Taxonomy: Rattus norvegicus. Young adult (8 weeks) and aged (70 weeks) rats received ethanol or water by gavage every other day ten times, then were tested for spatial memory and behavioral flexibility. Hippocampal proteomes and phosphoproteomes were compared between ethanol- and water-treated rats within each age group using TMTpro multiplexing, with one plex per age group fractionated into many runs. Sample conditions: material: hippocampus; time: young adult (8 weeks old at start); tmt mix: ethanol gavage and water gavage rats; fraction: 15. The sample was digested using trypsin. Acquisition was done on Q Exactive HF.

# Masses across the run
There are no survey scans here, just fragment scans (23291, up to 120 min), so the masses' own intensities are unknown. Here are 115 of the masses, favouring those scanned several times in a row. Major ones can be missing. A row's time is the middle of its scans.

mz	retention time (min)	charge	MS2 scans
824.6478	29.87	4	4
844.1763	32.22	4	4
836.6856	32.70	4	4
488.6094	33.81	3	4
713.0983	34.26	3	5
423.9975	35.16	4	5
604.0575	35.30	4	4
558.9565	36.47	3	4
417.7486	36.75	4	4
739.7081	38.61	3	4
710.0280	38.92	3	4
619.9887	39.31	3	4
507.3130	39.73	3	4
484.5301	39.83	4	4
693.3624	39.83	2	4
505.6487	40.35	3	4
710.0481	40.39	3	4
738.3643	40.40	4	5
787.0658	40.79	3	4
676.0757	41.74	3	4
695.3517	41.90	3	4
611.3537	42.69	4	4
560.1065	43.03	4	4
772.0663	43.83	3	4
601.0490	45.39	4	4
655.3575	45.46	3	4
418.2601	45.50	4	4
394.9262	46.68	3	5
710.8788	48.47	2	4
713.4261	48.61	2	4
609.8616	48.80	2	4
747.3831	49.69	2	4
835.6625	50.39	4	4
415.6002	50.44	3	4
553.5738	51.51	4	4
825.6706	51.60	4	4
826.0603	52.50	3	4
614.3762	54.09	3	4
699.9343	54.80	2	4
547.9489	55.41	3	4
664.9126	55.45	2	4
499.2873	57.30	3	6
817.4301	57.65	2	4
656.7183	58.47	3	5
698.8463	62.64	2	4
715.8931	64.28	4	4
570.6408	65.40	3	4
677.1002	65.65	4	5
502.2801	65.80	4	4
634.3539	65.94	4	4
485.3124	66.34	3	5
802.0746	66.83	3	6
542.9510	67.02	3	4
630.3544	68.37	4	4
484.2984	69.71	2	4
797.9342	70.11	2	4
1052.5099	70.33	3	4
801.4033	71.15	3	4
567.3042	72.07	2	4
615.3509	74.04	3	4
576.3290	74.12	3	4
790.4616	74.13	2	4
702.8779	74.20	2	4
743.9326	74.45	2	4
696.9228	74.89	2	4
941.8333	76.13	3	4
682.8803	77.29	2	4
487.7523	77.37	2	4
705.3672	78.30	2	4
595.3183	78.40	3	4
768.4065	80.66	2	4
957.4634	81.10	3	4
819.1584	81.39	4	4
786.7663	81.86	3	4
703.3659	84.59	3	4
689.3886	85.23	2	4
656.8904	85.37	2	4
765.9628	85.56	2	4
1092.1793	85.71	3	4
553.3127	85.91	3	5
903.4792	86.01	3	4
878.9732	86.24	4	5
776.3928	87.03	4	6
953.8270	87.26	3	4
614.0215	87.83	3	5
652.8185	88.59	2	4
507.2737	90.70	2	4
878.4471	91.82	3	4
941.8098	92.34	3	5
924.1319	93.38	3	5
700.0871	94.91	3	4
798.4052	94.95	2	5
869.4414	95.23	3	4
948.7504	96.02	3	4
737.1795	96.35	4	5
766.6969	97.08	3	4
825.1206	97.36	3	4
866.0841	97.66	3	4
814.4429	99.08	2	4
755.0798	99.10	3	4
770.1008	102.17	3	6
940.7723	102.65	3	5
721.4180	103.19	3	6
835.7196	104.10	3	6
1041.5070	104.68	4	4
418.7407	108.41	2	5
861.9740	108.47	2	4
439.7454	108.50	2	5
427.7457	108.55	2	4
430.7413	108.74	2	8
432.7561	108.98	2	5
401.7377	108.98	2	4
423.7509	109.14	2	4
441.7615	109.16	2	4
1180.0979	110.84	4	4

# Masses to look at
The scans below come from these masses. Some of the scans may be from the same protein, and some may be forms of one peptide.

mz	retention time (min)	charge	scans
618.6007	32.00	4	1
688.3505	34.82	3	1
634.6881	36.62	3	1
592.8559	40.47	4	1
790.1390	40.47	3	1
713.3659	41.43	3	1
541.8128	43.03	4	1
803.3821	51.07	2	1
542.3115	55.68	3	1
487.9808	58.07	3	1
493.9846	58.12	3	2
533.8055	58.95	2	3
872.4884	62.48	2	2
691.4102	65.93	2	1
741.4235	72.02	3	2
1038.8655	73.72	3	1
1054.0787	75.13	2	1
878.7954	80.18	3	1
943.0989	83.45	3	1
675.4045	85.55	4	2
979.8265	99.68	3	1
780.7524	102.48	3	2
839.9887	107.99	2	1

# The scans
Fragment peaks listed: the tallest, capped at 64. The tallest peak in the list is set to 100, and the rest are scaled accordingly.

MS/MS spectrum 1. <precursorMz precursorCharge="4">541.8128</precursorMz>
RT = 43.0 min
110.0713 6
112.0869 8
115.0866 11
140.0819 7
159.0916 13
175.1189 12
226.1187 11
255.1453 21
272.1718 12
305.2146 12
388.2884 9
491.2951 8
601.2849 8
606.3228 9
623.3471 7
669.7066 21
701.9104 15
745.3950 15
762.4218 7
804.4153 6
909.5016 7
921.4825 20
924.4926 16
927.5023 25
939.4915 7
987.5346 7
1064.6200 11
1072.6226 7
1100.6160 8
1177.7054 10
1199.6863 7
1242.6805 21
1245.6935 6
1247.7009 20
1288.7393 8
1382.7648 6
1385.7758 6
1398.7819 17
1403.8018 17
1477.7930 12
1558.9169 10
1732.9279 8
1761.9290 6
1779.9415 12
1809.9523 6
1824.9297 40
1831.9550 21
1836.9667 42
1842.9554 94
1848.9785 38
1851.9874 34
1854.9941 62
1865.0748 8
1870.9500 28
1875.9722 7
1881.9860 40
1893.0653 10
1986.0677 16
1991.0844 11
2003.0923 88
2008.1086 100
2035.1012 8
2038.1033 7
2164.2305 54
Best hit: (+304.21)-WDRPQIVC(+57.02)TK(+304.21)PR
Reliability: 0.99
Could also be: none in contention
Source protein: Neurocan core protein (Ncan, P55067)
Peak annotations: 112.0869 = immonium R-NH3, 159.0916 = immonium W, 175.1189 = y1, 255.1453 = y2-NH3, 272.1718 = y2, 305.2146 = cleaved tag, 491.2951 = b1, 606.3228 = b2, 701.9104 = y9 2+, 745.3950 = b3-NH3, 762.4218 = b3, 987.5346 = b5, 1064.6200 = y6, 1072.6226 = a6, 1100.6160 = b6, 1177.7054 = y7, 1199.6863 = b7, 1288.7393 = y8-NH3, 1558.9169 = y10, 1865.0748 = a10, 1893.0653 = b10, 2164.2305 = prec

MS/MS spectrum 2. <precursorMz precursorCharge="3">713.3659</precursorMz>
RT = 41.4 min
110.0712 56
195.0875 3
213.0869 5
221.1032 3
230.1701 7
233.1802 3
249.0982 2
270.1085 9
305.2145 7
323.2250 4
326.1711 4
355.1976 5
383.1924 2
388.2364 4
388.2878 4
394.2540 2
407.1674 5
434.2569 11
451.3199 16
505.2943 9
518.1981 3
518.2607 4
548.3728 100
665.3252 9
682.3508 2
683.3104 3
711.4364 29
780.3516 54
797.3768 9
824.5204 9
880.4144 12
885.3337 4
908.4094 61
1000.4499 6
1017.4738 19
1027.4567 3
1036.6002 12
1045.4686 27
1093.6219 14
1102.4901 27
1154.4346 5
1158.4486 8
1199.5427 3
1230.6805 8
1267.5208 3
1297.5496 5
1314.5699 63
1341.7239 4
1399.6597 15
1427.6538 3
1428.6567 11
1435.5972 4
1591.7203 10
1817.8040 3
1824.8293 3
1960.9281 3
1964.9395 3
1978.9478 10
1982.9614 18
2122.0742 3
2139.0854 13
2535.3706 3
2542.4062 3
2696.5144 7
Best hit: (+304.21)-EAC(+57.02)DQHGPDIYPK(+304.21)
Reliability: 0.99
Could also be: none in contention
Source protein: Oxygen-dependent coproporphyrinogen-III oxidase, mitochondrial (Cpox, Q3B7D0)
Peak annotations: 110.0712 = immonium H, 195.0875 = int HG, 213.0869 = int PD, 270.1085 = int GPD, 305.2145 = cleaved tag, 326.1711 = int PDI, 383.1924 = int GPDI, 407.1674 = int HGPD, 434.2569 = b1, 451.3199 = y1, 505.2943 = b2, 548.3728 = y2, 665.3252 = b3, 711.4364 = y3, 780.3516 = b4, 824.5204 = y4, 880.4144 = a5, 908.4094 = b5, 1017.4738 = a6, 1027.4567 = b6-H2O, 1036.6002 = y6, 1045.4686 = b6, 1093.6219 = y7, 1102.4901 = b7, 1199.5427 = b8, 1230.6805 = y8, 1297.5496 = b9-NH3, 1314.5699 = b9, 1341.7239 = y9-NH3, 1399.6597 = a10, 1427.6538 = b10

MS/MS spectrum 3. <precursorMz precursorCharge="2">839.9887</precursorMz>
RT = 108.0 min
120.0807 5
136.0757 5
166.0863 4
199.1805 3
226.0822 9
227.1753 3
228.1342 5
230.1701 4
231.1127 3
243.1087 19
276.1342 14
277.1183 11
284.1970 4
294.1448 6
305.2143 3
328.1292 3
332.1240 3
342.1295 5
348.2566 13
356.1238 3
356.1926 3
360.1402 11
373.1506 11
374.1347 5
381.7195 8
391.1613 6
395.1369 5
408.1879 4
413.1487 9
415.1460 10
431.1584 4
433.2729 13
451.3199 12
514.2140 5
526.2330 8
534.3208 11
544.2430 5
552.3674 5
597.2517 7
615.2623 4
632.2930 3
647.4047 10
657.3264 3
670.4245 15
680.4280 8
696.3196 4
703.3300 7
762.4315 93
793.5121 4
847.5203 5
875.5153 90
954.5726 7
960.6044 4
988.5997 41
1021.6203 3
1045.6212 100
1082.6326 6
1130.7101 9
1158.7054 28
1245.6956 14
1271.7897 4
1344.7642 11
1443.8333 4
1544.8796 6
Best hit: (+304.21)-QTLDLLGLINQF
Reliability: 0.99
Could also be: none in contention
Source protein: G-protein coupled receptor 37-like 1 (Gpr37l1, Q9QYC5)
Peak annotations: 120.0807 = immonium F, 166.0863 = y1, 199.1805 = int LL-CO, 227.1753 = int LL, 228.1342 = int IN, 243.1087 = int NQ, 276.1342 = y2-H2O, 277.1183 = y2-NH3, 284.1970 = int LLG, 294.1448 = y2, 305.2143 = cleaved tag, 356.1926 = int INQ, 391.1613 = y3-NH3, 408.1879 = y3, 433.2729 = b1, 534.3208 = b2, 647.4047 = b3, 762.4315 = b4, 847.5203 = a5, 875.5153 = b5, 960.6044 = a6, 988.5997 = b6, 1045.6212 = b7, 1130.7101 = a8, 1158.7054 = b8, 1271.7897 = b9

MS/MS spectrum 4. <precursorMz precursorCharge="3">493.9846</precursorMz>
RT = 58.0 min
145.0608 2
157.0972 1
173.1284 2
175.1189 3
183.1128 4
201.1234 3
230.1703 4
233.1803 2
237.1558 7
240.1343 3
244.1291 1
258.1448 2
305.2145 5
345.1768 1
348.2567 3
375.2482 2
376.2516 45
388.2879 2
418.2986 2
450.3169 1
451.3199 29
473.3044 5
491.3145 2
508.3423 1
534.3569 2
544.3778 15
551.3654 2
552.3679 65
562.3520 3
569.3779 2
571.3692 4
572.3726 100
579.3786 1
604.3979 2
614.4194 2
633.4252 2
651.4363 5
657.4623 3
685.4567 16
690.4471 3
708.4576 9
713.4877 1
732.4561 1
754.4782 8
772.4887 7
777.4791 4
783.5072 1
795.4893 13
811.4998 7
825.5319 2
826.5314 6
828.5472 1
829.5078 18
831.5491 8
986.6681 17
Best hit: (+304.21)-APVISGVTK(+304.21)
Reliability: 0.99
Could also be: none in contention
Source protein: Tubulin polymerization-promoting protein (Tppp, D3ZQL7)
Peak annotations: 145.0608 = int SG, 157.0972 = int GV, 173.1284 = int IS-CO, 183.1128 = int IS-H2O, 201.1234 = int IS, 240.1343 = int ISG-H2O, 244.1291 = int SGV, 258.1448 = int ISG, 305.2145 = cleaved tag, 345.1768 = int SGVT, 348.2567 = a1, 376.2516 = b1, 451.3199 = y1, 473.3044 = b2, 534.3569 = y2-H2O, 544.3778 = a3, 552.3679 = y2, 572.3726 = b3, 633.4252 = y3-H2O, 651.4363 = y3, 657.4623 = a4, 685.4567 = b4, 690.4471 = y4-H2O, 708.4576 = y4, 754.4782 = b5-H2O, 772.4887 = b5, 777.4791 = y5-H2O, 795.4893 = y5, 811.4998 = b6-H2O, 829.5078 = b6

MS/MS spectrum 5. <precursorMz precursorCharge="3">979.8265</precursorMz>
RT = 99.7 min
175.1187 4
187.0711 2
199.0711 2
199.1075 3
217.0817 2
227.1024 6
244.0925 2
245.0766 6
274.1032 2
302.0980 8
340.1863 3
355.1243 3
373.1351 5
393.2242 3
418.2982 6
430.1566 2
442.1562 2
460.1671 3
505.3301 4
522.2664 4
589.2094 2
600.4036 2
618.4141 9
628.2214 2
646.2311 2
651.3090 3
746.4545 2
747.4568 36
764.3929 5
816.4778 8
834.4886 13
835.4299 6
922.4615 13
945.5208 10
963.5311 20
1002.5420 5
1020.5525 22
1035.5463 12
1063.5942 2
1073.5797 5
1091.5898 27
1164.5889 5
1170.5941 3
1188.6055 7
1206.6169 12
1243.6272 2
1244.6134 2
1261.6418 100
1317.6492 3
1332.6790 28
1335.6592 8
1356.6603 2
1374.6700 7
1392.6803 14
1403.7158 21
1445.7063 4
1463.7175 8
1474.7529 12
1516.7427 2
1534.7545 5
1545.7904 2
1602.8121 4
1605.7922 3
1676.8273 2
Best hit: (+304.21)-LSLESEGAN(+0.98)EGAAAAPELSALEEAFR
Reliability: 0.99
Could also be: none in contention
Source protein: Tubulin polymerization-promoting protein (Tppp, D3ZQL7)
Peak annotations: 175.1187 = y1, 187.0711 = int EG, 199.0711 = int ES-H2O, 199.1075 = int PE-CO, 217.0817 = int ES, 227.1024 = int PE, 244.0925 = int GAN(+0.98), 245.0766 = int N(+0.98)E, 274.1032 = int SEG, 302.0980 = int N(+0.98)EG, 340.1863 = int PEL, 373.1351 = int EGAN(+0.98), 393.2242 = y3, 418.2982 = b1, 505.3301 = b2, 522.2664 = y4, 600.4036 = b3-H2O, 618.4141 = b3, 651.3090 = y5, 747.4568 = b4, 764.3929 = y6, 816.4778 = b5-H2O, 834.4886 = b5, 835.4299 = y7, 922.4615 = y8, 945.5208 = b6-H2O, 963.5311 = b6, 1002.5420 = b7-H2O, 1020.5525 = b7, 1035.5463 = y9, 1063.5942 = a8, 1073.5797 = b8-H2O, 1091.5898 = b8, 1164.5889 = y10, 1188.6055 = b9-H2O, 1206.6169 = b9, 1243.6272 = y11-H2O, 1244.6134 = y11-NH3, 1261.6418 = y11, 1317.6492 = b10-H2O, 1332.6790 = y12, 1335.6592 = b10, 1374.6700 = b11-H2O, 1392.6803 = b11, 1403.7158 = y13, 1445.7063 = b12-H2O, 1463.7175 = b12, 1474.7529 = y14, 1516.7427 = b13-H2O, 1534.7545 = b13, 1545.7904 = y15, 1602.8121 = y16, 1605.7922 = b14, 1676.8273 = b15

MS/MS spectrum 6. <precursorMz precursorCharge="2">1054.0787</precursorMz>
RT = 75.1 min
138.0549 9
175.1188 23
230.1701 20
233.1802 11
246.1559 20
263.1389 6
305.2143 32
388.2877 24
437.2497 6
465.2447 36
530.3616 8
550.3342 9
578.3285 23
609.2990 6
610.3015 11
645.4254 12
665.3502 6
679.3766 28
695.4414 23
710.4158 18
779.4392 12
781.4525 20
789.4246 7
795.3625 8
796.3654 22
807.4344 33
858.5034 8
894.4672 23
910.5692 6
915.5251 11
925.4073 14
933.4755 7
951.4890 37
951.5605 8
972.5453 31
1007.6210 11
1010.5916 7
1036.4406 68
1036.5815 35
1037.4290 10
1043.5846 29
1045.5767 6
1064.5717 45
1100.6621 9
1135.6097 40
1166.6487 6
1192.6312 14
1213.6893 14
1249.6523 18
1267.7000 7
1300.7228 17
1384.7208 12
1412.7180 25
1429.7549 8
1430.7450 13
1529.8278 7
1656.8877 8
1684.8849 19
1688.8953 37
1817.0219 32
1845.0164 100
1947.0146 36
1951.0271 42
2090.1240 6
Best hit: (+304.21)-C(+57.02)LTQSGIAGGYK(+304.21)PF
Reliability: 0.99
Could also be: none in contention
Source protein: Sorcin (Sri, A0ABK0LNI2)
Peak annotations: 263.1389 = y2, 305.2143 = cleaved tag, 437.2497 = a1, 465.2447 = b1, 530.3616 = int K(+304.21)P, 550.3342 = a2, 578.3285 = b2, 679.3766 = b3, 695.4414 = y3, 710.4158 = int GGYK(+304.21), 779.4392 = a4, 789.4246 = b4-H2O, 807.4344 = b4, 858.5034 = y4, 894.4672 = b5, 915.5251 = y5, 933.4755 = b6-H2O, 951.4890 = b6, 972.5453 = y6, 1036.5815 = a7, 1043.5846 = y7, 1064.5717 = b7, 1135.6097 = b8, 1192.6312 = b9, 1213.6893 = y9, 1249.6523 = b10, 1300.7228 = y10, 1384.7208 = a11, 1412.7180 = b11, 1529.8278 = y12, 1817.0219 = a12, 1845.0164 = b12

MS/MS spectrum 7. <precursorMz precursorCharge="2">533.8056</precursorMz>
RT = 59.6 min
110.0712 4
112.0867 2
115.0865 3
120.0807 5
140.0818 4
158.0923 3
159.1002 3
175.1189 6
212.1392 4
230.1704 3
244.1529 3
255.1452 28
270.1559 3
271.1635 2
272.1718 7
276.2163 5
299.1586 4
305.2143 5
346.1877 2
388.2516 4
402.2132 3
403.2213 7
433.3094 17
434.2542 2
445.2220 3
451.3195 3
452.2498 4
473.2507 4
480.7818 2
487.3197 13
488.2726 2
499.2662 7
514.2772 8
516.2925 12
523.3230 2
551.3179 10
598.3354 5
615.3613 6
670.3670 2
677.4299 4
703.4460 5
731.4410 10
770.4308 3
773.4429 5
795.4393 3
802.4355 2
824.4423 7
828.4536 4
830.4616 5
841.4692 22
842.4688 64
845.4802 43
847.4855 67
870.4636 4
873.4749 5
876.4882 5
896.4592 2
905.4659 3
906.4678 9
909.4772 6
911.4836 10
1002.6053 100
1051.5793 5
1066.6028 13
Best hit: RTHRPFPR
Reliability: 0.55
Could also be: none in contention
Source protein: SET binding factor 1 (Sbf1, M0RAP5), if the peptide is right
Peak annotations: 110.0712 = immonium H, 112.0867 = immonium R-NH3, 120.0807 = immonium F, 158.0923 = y1-NH3, 175.1189 = y1, 255.1452 = y2-NH3, 272.1718 = y2, 402.2132 = y3-NH3, 499.2662 = y4-NH3, 516.2925 = y4, 523.3230 = a4, 551.3179 = b4, 795.4393 = b6, 1066.6028 = prec

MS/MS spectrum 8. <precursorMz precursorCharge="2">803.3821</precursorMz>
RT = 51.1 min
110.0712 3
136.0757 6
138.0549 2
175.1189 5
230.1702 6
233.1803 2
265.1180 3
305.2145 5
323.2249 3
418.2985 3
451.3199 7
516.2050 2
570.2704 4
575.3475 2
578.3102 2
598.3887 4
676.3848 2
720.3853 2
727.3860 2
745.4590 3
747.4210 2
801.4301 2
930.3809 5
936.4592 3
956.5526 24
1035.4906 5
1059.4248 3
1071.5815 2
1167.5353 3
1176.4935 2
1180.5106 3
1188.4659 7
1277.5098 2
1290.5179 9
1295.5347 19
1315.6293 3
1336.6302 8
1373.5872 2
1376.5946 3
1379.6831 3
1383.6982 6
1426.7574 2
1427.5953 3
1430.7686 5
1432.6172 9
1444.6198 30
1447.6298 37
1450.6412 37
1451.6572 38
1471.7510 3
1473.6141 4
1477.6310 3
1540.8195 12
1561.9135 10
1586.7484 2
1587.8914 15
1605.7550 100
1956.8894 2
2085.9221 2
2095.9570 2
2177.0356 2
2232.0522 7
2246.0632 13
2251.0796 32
Best hit: (+304.21)-IEEAC(+57.02)EMYTR
Reliability: 0.90
Could also be: none in contention
Source protein: Beta-soluble NSF attachment protein (Napb, P85969)
Peak annotations: 136.0757 = immonium Y, 175.1189 = y1, 305.2145 = cleaved tag, 418.2985 = b1, 570.2704 = y4, 676.3848 = b3, 747.4210 = b4, 930.3809 = y7, 1059.4248 = y8, 1167.5353 = b7, 1188.4659 = y9, 1605.7550 = prec

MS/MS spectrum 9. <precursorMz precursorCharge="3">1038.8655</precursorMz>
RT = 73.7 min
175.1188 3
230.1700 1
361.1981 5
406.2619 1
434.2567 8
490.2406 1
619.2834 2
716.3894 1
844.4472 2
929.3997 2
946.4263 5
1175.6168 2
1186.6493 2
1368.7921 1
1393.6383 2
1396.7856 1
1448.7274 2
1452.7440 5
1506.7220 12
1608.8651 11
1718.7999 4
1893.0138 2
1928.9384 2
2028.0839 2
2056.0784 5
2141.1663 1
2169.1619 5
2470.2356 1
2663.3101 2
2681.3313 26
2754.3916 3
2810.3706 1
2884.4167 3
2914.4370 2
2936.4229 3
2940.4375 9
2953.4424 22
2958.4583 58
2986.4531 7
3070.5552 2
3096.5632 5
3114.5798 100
Best hit: (+304.21)-EPNAQVSRPIPDIGGGYIPTEEEWR
Reliability: 0.99
Could also be: none in contention
Source protein: OCIA domain-containing protein 1 (Ociad1, Q5XIG4)
Peak annotations: 175.1188 = y1, 361.1981 = y2, 406.2619 = a1, 434.2567 = b1, 490.2406 = y3, 619.2834 = y4, 716.3894 = b4, 844.4472 = b5, 929.3997 = y7-NH3, 946.4263 = y7, 1175.6168 = b20-NH3 2+, 1186.6493 = b8, 1368.7921 = a10, 1393.6383 = y12, 1396.7856 = b10, 1506.7220 = y13, 1608.8651 = b12, 1718.7999 = y15, 1893.0138 = b16, 1928.9384 = y17, 2028.0839 = a17, 2056.0784 = b17, 2141.1663 = a18, 2169.1619 = b18, 2470.2356 = y22, 2663.3101 = y24-H2O, 2681.3313 = y24, 2754.3916 = b23, 3114.5798 = prec

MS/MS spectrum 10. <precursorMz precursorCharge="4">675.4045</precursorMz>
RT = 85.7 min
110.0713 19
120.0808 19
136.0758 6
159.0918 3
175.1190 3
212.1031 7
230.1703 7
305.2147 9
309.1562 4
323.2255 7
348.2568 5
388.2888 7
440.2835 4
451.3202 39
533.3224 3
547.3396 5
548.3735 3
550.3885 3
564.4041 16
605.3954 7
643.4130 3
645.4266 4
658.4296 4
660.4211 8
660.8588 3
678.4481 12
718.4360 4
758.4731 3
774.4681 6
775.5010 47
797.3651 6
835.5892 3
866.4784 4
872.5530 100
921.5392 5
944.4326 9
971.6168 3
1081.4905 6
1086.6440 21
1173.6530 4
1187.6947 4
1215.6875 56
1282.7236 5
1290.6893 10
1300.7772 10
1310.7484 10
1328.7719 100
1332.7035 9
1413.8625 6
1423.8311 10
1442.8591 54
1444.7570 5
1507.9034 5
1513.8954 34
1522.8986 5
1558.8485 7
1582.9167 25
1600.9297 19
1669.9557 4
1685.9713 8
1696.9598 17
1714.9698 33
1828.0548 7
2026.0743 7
Best hit: (+304.21)-SK(+304.21)FDELIASNLPPNLK(+304.21)
Reliability: 0.99
Could also be: none in contention
Source protein: Large ribosomal subunit protein mL50 (ENSRNOG00000068816, A0A8I6AF38)
Peak annotations: 120.0808 = immonium F, 212.1031 = int PN, 305.2147 = cleaved tag, 309.1562 = int PPN, 451.3202 = y1, 564.4041 = y2, 678.4481 = y3, 758.4731 = y4-NH3, 775.5010 = y4, 872.5530 = y5, 971.6168 = b3, 1086.6440 = b4, 1187.6947 = a5, 1215.6875 = b5, 1300.7772 = a6, 1328.7719 = b6

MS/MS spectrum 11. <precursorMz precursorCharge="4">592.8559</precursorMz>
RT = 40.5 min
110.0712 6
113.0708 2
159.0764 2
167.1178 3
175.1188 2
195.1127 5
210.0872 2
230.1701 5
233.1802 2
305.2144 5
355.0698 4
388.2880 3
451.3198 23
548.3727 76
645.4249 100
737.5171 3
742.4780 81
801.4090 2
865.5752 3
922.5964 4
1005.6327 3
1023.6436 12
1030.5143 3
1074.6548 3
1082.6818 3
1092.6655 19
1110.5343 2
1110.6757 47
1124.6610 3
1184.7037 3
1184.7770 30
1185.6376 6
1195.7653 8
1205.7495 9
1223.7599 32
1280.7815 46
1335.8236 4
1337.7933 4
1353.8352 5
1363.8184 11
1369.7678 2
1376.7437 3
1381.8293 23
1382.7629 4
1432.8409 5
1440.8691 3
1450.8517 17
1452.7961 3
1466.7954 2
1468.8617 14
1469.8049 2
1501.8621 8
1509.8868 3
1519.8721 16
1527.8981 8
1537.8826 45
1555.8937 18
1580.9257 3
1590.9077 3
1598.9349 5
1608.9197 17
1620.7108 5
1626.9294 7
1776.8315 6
Best hit: (+304.21)-K(+304.21)GAGTSLGTSSAPPPK(+304.21)
Reliability: 0.99
Could also be: none in contention
Source protein: 5-hydroxytryptamine receptor 1A (Htr1a, P19327)
Peak annotations: 159.0764 = int GT, 167.1178 = int PP-CO, 195.1127 = int PP, 305.2144 = cleaved tag, 451.3198 = y1, 548.3727 = y2, 645.4249 = y3, 737.5171 = b1, 742.4780 = y4, 865.5752 = b3, 922.5964 = b4, 1005.6327 = b5-H2O, 1023.6436 = b5, 1082.6818 = a6, 1092.6655 = b6-H2O, 1110.6757 = b6, 1184.7037 = prec 2+, 1195.7653 = a7, 1205.7495 = b7-H2O, 1223.7599 = b7, 1280.7815 = b8, 1353.8352 = a9, 1363.8184 = b9-H2O, 1381.8293 = b9, 1440.8691 = a10, 1450.8517 = b10-H2O, 1468.8617 = b10, 1527.8981 = a11, 1537.8826 = b11-H2O, 1555.8937 = b11, 1598.9349 = a12, 1608.9197 = b12-H2O, 1626.9294 = b12

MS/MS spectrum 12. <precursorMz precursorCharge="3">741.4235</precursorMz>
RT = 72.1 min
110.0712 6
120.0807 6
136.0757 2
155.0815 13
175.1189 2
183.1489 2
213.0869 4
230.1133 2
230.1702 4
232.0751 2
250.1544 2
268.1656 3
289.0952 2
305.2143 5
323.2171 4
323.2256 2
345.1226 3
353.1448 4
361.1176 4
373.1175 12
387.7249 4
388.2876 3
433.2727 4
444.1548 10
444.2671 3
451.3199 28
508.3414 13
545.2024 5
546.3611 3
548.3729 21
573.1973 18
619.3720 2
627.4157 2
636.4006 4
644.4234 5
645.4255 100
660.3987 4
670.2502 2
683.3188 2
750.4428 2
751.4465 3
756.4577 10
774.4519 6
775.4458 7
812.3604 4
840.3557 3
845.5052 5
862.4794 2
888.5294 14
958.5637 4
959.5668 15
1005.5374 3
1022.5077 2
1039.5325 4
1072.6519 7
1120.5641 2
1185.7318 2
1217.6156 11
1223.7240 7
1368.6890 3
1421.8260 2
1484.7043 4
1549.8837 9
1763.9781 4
Best hit: (+304.21)-QLNNLALLC(+57.02)QNQGK(+304.21)
Reliability: 0.99
Could also be: none in contention
Source protein: Kinesin light chain 1 (Klc1, P37285) (or a close relative)
Peak annotations: 305.2143 = cleaved tag, 433.2727 = b1, 451.3199 = y1, 508.3414 = y2, 546.3611 = b2, 619.3720 = y3-NH3, 636.4006 = y3, 660.3987 = b3, 750.4428 = y4, 958.5637 = b6

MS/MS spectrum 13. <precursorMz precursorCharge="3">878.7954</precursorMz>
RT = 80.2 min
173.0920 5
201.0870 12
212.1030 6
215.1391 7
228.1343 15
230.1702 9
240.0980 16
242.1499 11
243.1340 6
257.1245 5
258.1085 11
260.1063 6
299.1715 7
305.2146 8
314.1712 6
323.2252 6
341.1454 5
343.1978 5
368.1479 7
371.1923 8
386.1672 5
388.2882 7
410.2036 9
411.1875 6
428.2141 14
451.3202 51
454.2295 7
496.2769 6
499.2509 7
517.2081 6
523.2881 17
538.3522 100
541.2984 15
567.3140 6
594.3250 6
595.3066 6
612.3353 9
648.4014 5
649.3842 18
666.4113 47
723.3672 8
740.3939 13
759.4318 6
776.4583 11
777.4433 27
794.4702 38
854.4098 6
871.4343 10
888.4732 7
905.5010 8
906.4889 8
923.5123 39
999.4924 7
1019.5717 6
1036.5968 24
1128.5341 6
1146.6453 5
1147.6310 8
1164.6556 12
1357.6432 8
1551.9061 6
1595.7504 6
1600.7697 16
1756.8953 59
Best hit: EALNLAQMQEQTLQLEQQSK(+304.21)
Reliability: 0.99
Could also be: none in contention
Source protein: ATPase family AAA domain-containing protein 3A (Atad3a, Q3KRE0)
Peak annotations: 173.0920 = a2, 201.0870 = b2, 215.1391 = int TL, 228.1343 = int LN, 240.0980 = int QE-H2O, 242.1499 = int LQ, 243.1340 = int LE, 257.1245 = int QQ, 258.1085 = int QE, 260.1063 = int QM, 299.1715 = int ALN, 305.2146 = cleaved tag, 314.1712 = b3, 343.1978 = int QTL, 371.1923 = int QLE, 386.1672 = int QEQ, 410.2036 = b4-H2O, 411.1875 = b4-NH3, 428.2141 = b4, 451.3202 = y1, 499.2509 = int QLEQ, 517.2081 = int QMQE, 523.2881 = b5-H2O, 538.3522 = y2, 541.2984 = b5, 594.3250 = b6-H2O, 595.3066 = b6-NH3, 612.3353 = b6, 648.4014 = y3-H2O, 649.3842 = y3-NH3, 666.4113 = y3, 723.3672 = b7-NH3, 740.3939 = b7, 776.4583 = y4-H2O, 777.4433 = y4-NH3, 794.4702 = y4, 854.4098 = b8-NH3, 871.4343 = b8, 905.5010 = y5-H2O, 906.4889 = y5-NH3, 923.5123 = y5, 999.4924 = b9, 1019.5717 = y6-NH3, 1036.5968 = y6, 1128.5341 = b10, 1146.6453 = y7-H2O, 1147.6310 = y7-NH3, 1164.6556 = y7, 1357.6432 = b12

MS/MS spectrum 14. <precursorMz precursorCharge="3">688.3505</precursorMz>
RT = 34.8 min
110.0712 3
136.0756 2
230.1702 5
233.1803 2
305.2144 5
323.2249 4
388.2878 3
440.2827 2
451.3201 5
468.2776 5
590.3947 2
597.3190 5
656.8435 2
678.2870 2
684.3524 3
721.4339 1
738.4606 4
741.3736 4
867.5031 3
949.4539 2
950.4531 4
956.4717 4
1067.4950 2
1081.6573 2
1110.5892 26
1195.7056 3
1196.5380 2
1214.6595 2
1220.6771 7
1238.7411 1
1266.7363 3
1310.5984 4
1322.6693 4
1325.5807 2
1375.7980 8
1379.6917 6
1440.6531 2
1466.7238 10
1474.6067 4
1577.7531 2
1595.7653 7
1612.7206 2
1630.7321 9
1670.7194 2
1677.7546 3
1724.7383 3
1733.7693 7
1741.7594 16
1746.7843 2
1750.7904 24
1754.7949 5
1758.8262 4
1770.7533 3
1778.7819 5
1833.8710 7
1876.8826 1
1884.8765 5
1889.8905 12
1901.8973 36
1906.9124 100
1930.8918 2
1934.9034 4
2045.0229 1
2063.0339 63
Best hit: (+304.21)-YESGPDGGEEMRK(+304.21)
Reliability: 0.99
Could also be: none in contention
Source protein: a variant or close relative of Kinesin light chain 1 (Klc1, P37285)
Peak annotations: 136.0756 = immonium Y, 305.2144 = cleaved tag, 440.2827 = a1, 451.3201 = y1, 468.2776 = b1, 590.3947 = y2-NH3, 597.3190 = b2, 684.3524 = b3, 721.4339 = y3-NH3, 738.4606 = y3, 741.3736 = b4, 867.5031 = y4, 1067.4950 = b8, 1110.5892 = y7, 1196.5380 = b9, 1322.6693 = y9, 1325.5807 = b10, 1379.6917 = y10, 1466.7238 = y11, 1577.7531 = y12-H2O, 1595.7653 = y12, 1612.7206 = b12, 2063.0339 = prec

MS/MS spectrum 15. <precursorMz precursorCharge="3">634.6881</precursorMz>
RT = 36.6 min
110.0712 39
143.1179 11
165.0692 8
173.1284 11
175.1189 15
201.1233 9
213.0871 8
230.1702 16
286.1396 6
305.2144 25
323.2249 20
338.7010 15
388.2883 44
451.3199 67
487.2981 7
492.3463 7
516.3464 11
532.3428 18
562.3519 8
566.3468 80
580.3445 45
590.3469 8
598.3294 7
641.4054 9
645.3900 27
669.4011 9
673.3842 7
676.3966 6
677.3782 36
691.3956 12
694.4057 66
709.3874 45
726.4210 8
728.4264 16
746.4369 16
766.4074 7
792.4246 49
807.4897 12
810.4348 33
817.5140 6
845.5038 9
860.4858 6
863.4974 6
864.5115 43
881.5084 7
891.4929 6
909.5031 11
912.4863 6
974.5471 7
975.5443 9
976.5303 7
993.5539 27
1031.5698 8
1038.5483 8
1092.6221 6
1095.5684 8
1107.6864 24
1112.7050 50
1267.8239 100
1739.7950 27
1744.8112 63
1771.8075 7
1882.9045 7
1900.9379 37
Best hit: M(+15.99)K(+304.21)ETVEGLQDK(+304.21)
Reliability: 0.99
Could also be: none in contention
Source protein: CAP-Gly domain-containing linker protein 2 (Clip2, O55156)
Peak annotations: 173.1284 = int TV-CO, 201.1233 = int TV, 286.1396 = int VEG, 305.2144 = cleaved tag, 338.7010 = y3-H2O 2+, 451.3199 = y1, 516.3464 = b2-CH4SO, 562.3519 = int K(+304.21)E, 566.3468 = y2, 580.3445 = b2, 645.3900 = b3-CH4SO, 676.3966 = y3-H2O, 677.3782 = y3-NH3, 694.4057 = y3, 709.3874 = b3, 746.4369 = b4-CH4SO, 792.4246 = b4-H2O, 807.4897 = y4, 810.4348 = b4, 845.5038 = b5-CH4SO, 864.5115 = y5, 881.5084 = a5, 891.4929 = b5-H2O, 909.5031 = b5, 974.5471 = b6-CH4SO, 975.5443 = y6-H2O, 976.5303 = y6-NH3, 993.5539 = y6, 1031.5698 = b7-CH4SO, 1038.5483 = b6, 1092.6221 = y7, 1095.5684 = b7

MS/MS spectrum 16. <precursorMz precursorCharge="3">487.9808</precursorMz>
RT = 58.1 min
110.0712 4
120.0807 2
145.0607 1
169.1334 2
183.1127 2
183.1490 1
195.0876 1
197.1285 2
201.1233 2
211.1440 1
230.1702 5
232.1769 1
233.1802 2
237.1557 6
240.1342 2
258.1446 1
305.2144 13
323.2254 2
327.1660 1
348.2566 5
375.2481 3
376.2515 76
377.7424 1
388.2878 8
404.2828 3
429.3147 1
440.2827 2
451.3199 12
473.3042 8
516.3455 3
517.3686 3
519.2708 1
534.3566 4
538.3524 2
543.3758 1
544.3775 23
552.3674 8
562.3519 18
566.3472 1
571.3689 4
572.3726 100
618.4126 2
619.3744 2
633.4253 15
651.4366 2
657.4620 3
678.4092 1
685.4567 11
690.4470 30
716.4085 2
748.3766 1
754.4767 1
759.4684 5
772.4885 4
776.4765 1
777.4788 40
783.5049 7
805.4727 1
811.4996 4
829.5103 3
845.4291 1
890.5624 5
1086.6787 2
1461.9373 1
Relative to scan 4, the neutral mass is about 18.01 Da lighter. Shared peaks include scan 4's b1, b2, b3, b4, b5, b6 and y1. Shifted by that mass: scan 4's y2 to 534.3566, y3 to 633.4253, y4 to 690.4470, y5 to 777.4788.
Best hit: (+304.21)-APVISGVT(-18.01)K(+304.21)
Reliability: 0.90
Could also be: none in contention
Source protein: Tubulin polymerization-promoting protein (Tppp, D3ZQL7)
Peak annotations: 145.0607 = int SG, 169.1334 = int PV-CO, 183.1127 = int VT(-18.01), 197.1285 = int PV, 201.1233 = int IS, 240.1342 = int GVT(-18.01), 258.1446 = int ISG, 305.2144 = cleaved tag, 327.1660 = int SGVT(-18.01), 348.2566 = a1, 376.2515 = b1, 451.3199 = y1, 473.3042 = b2, 516.3455 = y2-H2O, 534.3566 = y2, 544.3775 = a3, 572.3726 = b3, 633.4253 = y3, 657.4620 = a4, 685.4567 = b4, 690.4470 = y4, 754.4767 = b5-H2O, 759.4684 = y5-H2O, 772.4885 = b5, 777.4788 = y5, 811.4996 = b6-H2O, 829.5103 = b6, 890.5624 = y6, 1086.6787 = y8, 1461.9373 = prec

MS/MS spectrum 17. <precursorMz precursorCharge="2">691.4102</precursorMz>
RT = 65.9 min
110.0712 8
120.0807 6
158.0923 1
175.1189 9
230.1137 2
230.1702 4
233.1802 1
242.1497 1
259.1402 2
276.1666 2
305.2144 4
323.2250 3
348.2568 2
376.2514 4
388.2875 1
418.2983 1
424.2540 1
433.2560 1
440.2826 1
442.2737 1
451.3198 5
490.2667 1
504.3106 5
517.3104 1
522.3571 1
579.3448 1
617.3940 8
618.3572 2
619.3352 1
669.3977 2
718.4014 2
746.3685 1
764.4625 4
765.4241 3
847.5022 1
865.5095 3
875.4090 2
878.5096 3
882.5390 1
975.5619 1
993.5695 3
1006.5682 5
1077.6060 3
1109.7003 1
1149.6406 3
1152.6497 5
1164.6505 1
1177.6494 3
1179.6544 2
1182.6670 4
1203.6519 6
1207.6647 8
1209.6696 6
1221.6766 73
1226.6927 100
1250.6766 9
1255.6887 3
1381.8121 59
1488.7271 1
Best hit: (+304.21)-AQLFTQITR
Reliability: 0.99
Could also be: none in contention
Source protein: Importin-13 (Ipo13, A0A8I6ADX9)
Peak annotations: 120.0807 = immonium F, 158.0923 = y1-NH3, 175.1189 = y1, 259.1402 = y2-NH3, 276.1666 = y2, 305.2144 = cleaved tag, 348.2568 = a1, 376.2514 = b1, 504.3106 = b2, 517.3104 = y4, 617.3940 = b3, 618.3572 = y5, 764.4625 = b4, 765.4241 = y6, 847.5022 = b5-H2O, 865.5095 = b5, 878.5096 = y7, 975.5619 = b6-H2O, 993.5695 = b6, 1006.5682 = y8, 1381.8121 = prec

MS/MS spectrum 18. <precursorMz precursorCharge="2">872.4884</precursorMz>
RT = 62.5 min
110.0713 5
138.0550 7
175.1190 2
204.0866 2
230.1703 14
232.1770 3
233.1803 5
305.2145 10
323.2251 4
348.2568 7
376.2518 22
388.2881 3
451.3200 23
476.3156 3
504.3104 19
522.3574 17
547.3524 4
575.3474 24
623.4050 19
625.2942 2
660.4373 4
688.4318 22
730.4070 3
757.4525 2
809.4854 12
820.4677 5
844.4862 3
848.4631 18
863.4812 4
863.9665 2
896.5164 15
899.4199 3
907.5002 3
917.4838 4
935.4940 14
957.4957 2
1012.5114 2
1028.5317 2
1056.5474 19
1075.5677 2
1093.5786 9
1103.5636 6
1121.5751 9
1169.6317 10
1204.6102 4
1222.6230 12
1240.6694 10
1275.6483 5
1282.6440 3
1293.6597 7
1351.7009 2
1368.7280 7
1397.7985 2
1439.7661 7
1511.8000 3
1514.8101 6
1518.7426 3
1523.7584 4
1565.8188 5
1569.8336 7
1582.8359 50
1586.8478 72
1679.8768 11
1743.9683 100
Best hit: (+304.21)-AQALC(+57.02)SWTAK(+304.21)
Reliability: 0.99
Could also be: none in contention
Source protein: Intersectin 2 (Itsn2, A0A8I6A8K6)
Peak annotations: 305.2145 = cleaved tag, 348.2568 = a1, 376.2518 = b1, 451.3200 = y1, 476.3156 = a2, 504.3104 = b2, 522.3574 = y2, 547.3524 = a3, 575.3474 = b3, 623.4050 = y3, 660.4373 = a4, 688.4318 = b4, 809.4854 = y4, 820.4677 = a5, 848.4631 = b5, 863.4812 = prec-H2O 2+, 896.5164 = y5, 907.5002 = a6, 917.4838 = b6-H2O, 935.4940 = b6, 1056.5474 = y6, 1093.5786 = a7, 1103.5636 = b7-H2O, 1121.5751 = b7, 1169.6317 = y7, 1204.6102 = b8-H2O, 1222.6230 = b8, 1240.6694 = y8, 1275.6483 = b9-H2O, 1293.6597 = b9, 1351.7009 = y9-NH3, 1368.7280 = y9, 1743.9683 = prec

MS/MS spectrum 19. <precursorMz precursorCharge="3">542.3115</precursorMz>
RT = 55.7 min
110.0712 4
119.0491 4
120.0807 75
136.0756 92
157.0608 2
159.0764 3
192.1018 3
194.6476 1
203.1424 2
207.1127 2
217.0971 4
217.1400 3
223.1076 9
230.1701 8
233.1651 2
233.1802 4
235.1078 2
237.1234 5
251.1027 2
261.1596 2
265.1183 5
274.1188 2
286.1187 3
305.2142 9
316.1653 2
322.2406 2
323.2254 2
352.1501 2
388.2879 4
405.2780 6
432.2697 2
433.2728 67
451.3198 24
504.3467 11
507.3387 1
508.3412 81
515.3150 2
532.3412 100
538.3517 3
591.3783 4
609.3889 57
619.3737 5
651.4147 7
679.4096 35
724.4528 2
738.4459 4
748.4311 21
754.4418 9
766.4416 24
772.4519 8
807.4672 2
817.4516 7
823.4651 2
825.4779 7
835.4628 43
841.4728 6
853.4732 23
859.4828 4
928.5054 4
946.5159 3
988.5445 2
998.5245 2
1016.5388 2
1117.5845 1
Best hit: (+304.21)-QVFSSYTGK(+304.21)
Reliability: 0.99
Could also be: none in contention
Source protein: Receptor-type tyrosine-protein phosphatase zeta (Ptprz1, Q62656)
Peak annotations: 120.0807 = immonium F, 136.0756 = immonium Y, 159.0764 = int TG, 207.1127 = int FS-CO, 217.0971 = int FS-H2O, 223.1076 = int SY-CO, 235.1078 = int FS, 237.1234 = int YT-CO, 251.1027 = int SY, 265.1183 = int YT, 305.2142 = cleaved tag, 352.1501 = int SYT, 405.2780 = a1, 433.2728 = b1, 451.3198 = y1, 504.3467 = a2, 508.3412 = y2, 515.3150 = b2-NH3, 532.3412 = b2, 591.3783 = y3-H2O, 609.3889 = y3, 651.4147 = a3, 679.4096 = b3, 738.4459 = a4, 748.4311 = b4-H2O, 754.4418 = y4-H2O, 766.4416 = b4, 772.4519 = y4, 825.4779 = a5, 835.4628 = b5-H2O, 841.4728 = y5-H2O, 853.4732 = b5, 859.4828 = y5, 928.5054 = y6-H2O, 946.5159 = y6, 988.5445 = a6, 998.5245 = b6-H2O, 1016.5388 = b6, 1117.5845 = b7

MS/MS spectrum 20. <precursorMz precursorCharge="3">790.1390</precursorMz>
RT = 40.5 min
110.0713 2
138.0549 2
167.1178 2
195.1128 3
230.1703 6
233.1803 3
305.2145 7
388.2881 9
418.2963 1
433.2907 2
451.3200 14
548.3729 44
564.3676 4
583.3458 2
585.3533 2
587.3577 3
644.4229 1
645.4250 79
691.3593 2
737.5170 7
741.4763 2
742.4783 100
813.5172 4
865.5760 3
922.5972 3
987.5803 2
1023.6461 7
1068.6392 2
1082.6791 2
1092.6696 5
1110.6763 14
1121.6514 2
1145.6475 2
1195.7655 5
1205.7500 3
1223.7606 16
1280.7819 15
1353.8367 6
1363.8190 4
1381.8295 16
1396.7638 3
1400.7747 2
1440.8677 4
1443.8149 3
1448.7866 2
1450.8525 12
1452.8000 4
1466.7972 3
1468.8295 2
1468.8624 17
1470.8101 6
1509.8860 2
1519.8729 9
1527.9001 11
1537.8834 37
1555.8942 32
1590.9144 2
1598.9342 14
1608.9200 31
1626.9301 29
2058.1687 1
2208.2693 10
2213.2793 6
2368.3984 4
Same neutral mass as scan 11, at another charge and at about the same time. The peaks in common include scan 11's b9, b10, b11, b12, y1, y2, y3 and y4.
Best hit: (+304.21)-K(+304.21)GAGTSLGTSSAPPPK(+304.21)
Reliability: 0.99
Could also be: none in contention
Source protein: 5-hydroxytryptamine receptor 1A (Htr1a, P19327)
Peak annotations: 167.1178 = int PP-CO, 195.1128 = int PP, 305.2145 = cleaved tag, 433.2907 = b3 2+, 451.3200 = y1, 548.3729 = y2, 645.4250 = y3, 737.5170 = b1, 742.4783 = y4, 813.5172 = y5, 865.5760 = b3, 922.5972 = b4, 987.5803 = y7, 1023.6461 = b5, 1082.6791 = a6, 1092.6696 = b6-H2O, 1110.6763 = b6, 1145.6475 = y9, 1195.7655 = a7, 1205.7500 = b7-H2O, 1223.7606 = b7, 1280.7819 = b8, 1353.8367 = a9, 1363.8190 = b9-H2O, 1381.8295 = b9, 1440.8677 = a10, 1450.8525 = b10-H2O, 1468.8624 = b10, 1527.9001 = a11, 1537.8834 = b11-H2O, 1555.8942 = b11, 1598.9342 = a12, 1608.9200 = b12-H2O, 1626.9301 = b12, 2368.3984 = prec

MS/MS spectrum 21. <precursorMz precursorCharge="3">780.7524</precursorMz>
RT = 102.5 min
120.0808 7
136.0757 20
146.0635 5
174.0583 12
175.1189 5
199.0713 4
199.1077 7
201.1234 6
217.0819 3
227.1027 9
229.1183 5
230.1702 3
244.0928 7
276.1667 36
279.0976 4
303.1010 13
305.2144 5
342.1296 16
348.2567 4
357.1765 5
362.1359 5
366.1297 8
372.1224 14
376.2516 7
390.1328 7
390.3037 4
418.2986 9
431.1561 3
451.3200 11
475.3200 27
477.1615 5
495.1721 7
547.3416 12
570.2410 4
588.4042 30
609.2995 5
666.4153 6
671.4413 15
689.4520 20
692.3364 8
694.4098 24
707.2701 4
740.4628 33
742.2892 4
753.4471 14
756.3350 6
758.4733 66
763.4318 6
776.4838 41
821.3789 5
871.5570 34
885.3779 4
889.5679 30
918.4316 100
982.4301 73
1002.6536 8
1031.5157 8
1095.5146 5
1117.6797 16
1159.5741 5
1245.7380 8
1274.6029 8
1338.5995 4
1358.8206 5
Best hit: (+304.21)-AVITSLLDQIPEM(+15.99)FADTR
Reliability: 0.99
Could also be: none in contention
Source protein: SEC24 homolog C, COPII coat complex component (Sec24c, A0A0G2K626)
Peak annotations: 120.0808 = immonium F, 175.1189 = y1, 199.0713 = int DT-H2O, 199.1077 = int PE-CO, 201.1234 = int SL, 217.0819 = int DT, 227.1027 = int PE, 229.1183 = int LD, 244.0928 = int DQ, 276.1667 = y2, 305.2144 = cleaved tag, 348.2567 = a1, 357.1765 = int LDQ, 376.2516 = b1, 475.3200 = b2, 588.4042 = b3, 609.2995 = y5, 671.4413 = b4-H2O, 689.4520 = b4, 692.3364 = y6-CH4SO, 707.2701 = int PEM(+15.99)FAD, 756.3350 = y6, 758.4733 = b5-H2O, 776.4838 = b5, 821.3789 = y7-CH4SO, 871.5570 = b6-H2O, 885.3779 = y7, 889.5679 = b6, 918.4316 = y8-CH4SO, 982.4301 = y8, 1002.6536 = b7, 1031.5157 = y9-CH4SO, 1095.5146 = y9, 1117.6797 = b8, 1159.5741 = y10-CH4SO, 1245.7380 = b9, 1274.6029 = y11-CH4SO, 1338.5995 = y11, 1358.8206 = b10

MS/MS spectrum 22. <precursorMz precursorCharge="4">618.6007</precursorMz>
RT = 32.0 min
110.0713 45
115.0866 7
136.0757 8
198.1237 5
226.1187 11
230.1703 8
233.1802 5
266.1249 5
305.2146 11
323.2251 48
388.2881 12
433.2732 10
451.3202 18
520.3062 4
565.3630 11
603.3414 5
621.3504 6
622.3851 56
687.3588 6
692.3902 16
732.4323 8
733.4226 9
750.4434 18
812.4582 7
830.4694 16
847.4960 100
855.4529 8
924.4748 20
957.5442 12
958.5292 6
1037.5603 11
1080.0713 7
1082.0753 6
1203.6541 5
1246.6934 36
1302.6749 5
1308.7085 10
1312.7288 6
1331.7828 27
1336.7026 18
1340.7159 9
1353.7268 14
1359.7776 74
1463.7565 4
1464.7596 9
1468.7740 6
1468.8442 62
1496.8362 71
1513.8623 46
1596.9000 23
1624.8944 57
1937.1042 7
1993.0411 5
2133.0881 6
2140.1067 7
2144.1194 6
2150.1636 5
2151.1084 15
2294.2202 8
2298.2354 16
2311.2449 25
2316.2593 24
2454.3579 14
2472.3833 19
Best hit: none found

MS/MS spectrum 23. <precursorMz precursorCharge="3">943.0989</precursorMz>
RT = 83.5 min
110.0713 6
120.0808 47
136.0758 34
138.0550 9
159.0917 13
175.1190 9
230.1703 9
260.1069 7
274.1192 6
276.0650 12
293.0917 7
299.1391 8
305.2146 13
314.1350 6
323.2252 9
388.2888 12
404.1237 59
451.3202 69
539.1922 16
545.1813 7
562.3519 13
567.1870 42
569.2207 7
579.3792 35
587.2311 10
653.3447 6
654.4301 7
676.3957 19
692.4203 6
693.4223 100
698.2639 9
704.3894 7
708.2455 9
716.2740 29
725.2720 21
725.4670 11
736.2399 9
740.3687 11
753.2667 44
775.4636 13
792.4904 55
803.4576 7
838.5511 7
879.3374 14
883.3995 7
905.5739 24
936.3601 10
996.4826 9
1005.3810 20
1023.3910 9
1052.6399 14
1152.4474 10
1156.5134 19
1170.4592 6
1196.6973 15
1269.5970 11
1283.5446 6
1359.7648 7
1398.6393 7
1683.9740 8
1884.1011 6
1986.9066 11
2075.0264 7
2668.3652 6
Best hit: C(+57.02)DQYWPTDGSEEYGSFLVNQK(+304.21)
Reliability: 0.99
Could also be: none in contention
Source protein: Receptor-type tyrosine-protein phosphatase zeta (Ptprz1, Q62656)
Peak annotations: 120.0808 = immonium F, 136.0758 = immonium Y, 159.0917 = immonium W, 276.0650 = b2, 305.2146 = cleaved tag, 314.1350 = int PTD, 404.1237 = b3, 451.3202 = y1, 539.1922 = a4, 562.3519 = y2-NH3, 567.1870 = b4, 579.3792 = y2, 587.2311 = int PTDGSE, 676.3957 = y3-NH3, 693.4223 = y3, 725.2720 = a5, 736.2399 = b5-NH3, 753.2667 = b5, 775.4636 = y4-NH3, 792.4904 = y4, 905.5739 = y5, 1052.6399 = y6, 1196.6973 = y8, 1359.7648 = y9, 2075.0264 = y16

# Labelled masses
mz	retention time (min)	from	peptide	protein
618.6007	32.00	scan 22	no label	-
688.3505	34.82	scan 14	(+304.21)-YESGPDGGEEMRK(+304.21)	a variant or close relative of Klc1
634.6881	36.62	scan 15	M(+15.99)K(+304.21)ETVEGLQDK(+304.21)	Clip2
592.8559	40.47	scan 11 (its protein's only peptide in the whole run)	(+304.21)-K(+304.21)GAGTSLGTSSAPPPK(+304.21)	Htr1a (rests on one peptide)
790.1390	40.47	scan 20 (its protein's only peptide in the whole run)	(+304.21)-K(+304.21)GAGTSLGTSSAPPPK(+304.21)	Htr1a (rests on one peptide)
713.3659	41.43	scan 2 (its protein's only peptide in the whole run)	(+304.21)-EAC(+57.02)DQHGPDIYPK(+304.21)	Cpox (rests on one peptide)
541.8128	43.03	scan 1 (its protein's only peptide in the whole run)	(+304.21)-WDRPQIVC(+57.02)TK(+304.21)PR	Ncan (rests on one peptide)
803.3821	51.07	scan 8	(+304.21)-IEEAC(+57.02)EMYTR	Napb
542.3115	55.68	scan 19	(+304.21)-QVFSSYTGK(+304.21)	Ptprz1
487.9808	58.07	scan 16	(+304.21)-APVISGVT(-18.01)K(+304.21)	Tppp
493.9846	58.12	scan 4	(+304.21)-APVISGVTK(+304.21)	Tppp
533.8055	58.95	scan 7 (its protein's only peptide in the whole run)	RTHRPFPR (uncertain)	Sbf1, if the peptide is right (rests on one peptide)
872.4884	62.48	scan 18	(+304.21)-AQALC(+57.02)SWTAK(+304.21)	Itsn2
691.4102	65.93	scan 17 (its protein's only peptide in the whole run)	(+304.21)-AQLFTQITR	Ipo13 (rests on one peptide)
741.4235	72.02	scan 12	(+304.21)-QLNNLALLC(+57.02)QNQGK(+304.21)	Klc1 (or a close relative)
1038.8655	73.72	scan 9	(+304.21)-EPNAQVSRPIPDIGGGYIPTEEEWR	Ociad1
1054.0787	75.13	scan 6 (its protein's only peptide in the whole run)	(+304.21)-C(+57.02)LTQSGIAGGYK(+304.21)PF	Sri (rests on one peptide)
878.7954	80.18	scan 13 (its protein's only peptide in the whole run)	EALNLAQMQEQTLQLEQQSK(+304.21)	Atad3a (rests on one peptide)
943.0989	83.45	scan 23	C(+57.02)DQYWPTDGSEEYGSFLVNQK(+304.21)	Ptprz1
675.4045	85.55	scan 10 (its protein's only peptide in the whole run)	(+304.21)-SK(+304.21)FDELIASNLPPNLK(+304.21)	Large ribosomal subunit protein mL50 (A0A8I6AF38) (rests on one peptide)
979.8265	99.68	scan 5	(+304.21)-LSLESEGAN(+0.98)EGAAAAPELSALEEAFR	Tppp
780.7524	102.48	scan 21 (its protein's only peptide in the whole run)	(+304.21)-AVITSLLDQIPEM(+15.99)FADTR	Sec24c (rests on one peptide)
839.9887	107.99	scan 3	(+304.21)-QTLDLLGLINQF	Gpr37l1

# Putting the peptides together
- Scans 4, 5 and 16: 2 peptides of Tubulin polymerization-promoting protein (Tppp, D3ZQL7). These scans cover residues 30-55 and 147-155 of its 218 residues.
- Scans 12 and 14: 2 peptides of Kinesin light chain 1 (Klc1, P37285) or of its close relatives.
- Scans 19 and 23: 2 peptides of Receptor-type tyrosine-protein phosphatase zeta (Ptprz1, Q62656). These scans cover residues 295-303 and 1838-1858 of its 2316 residues.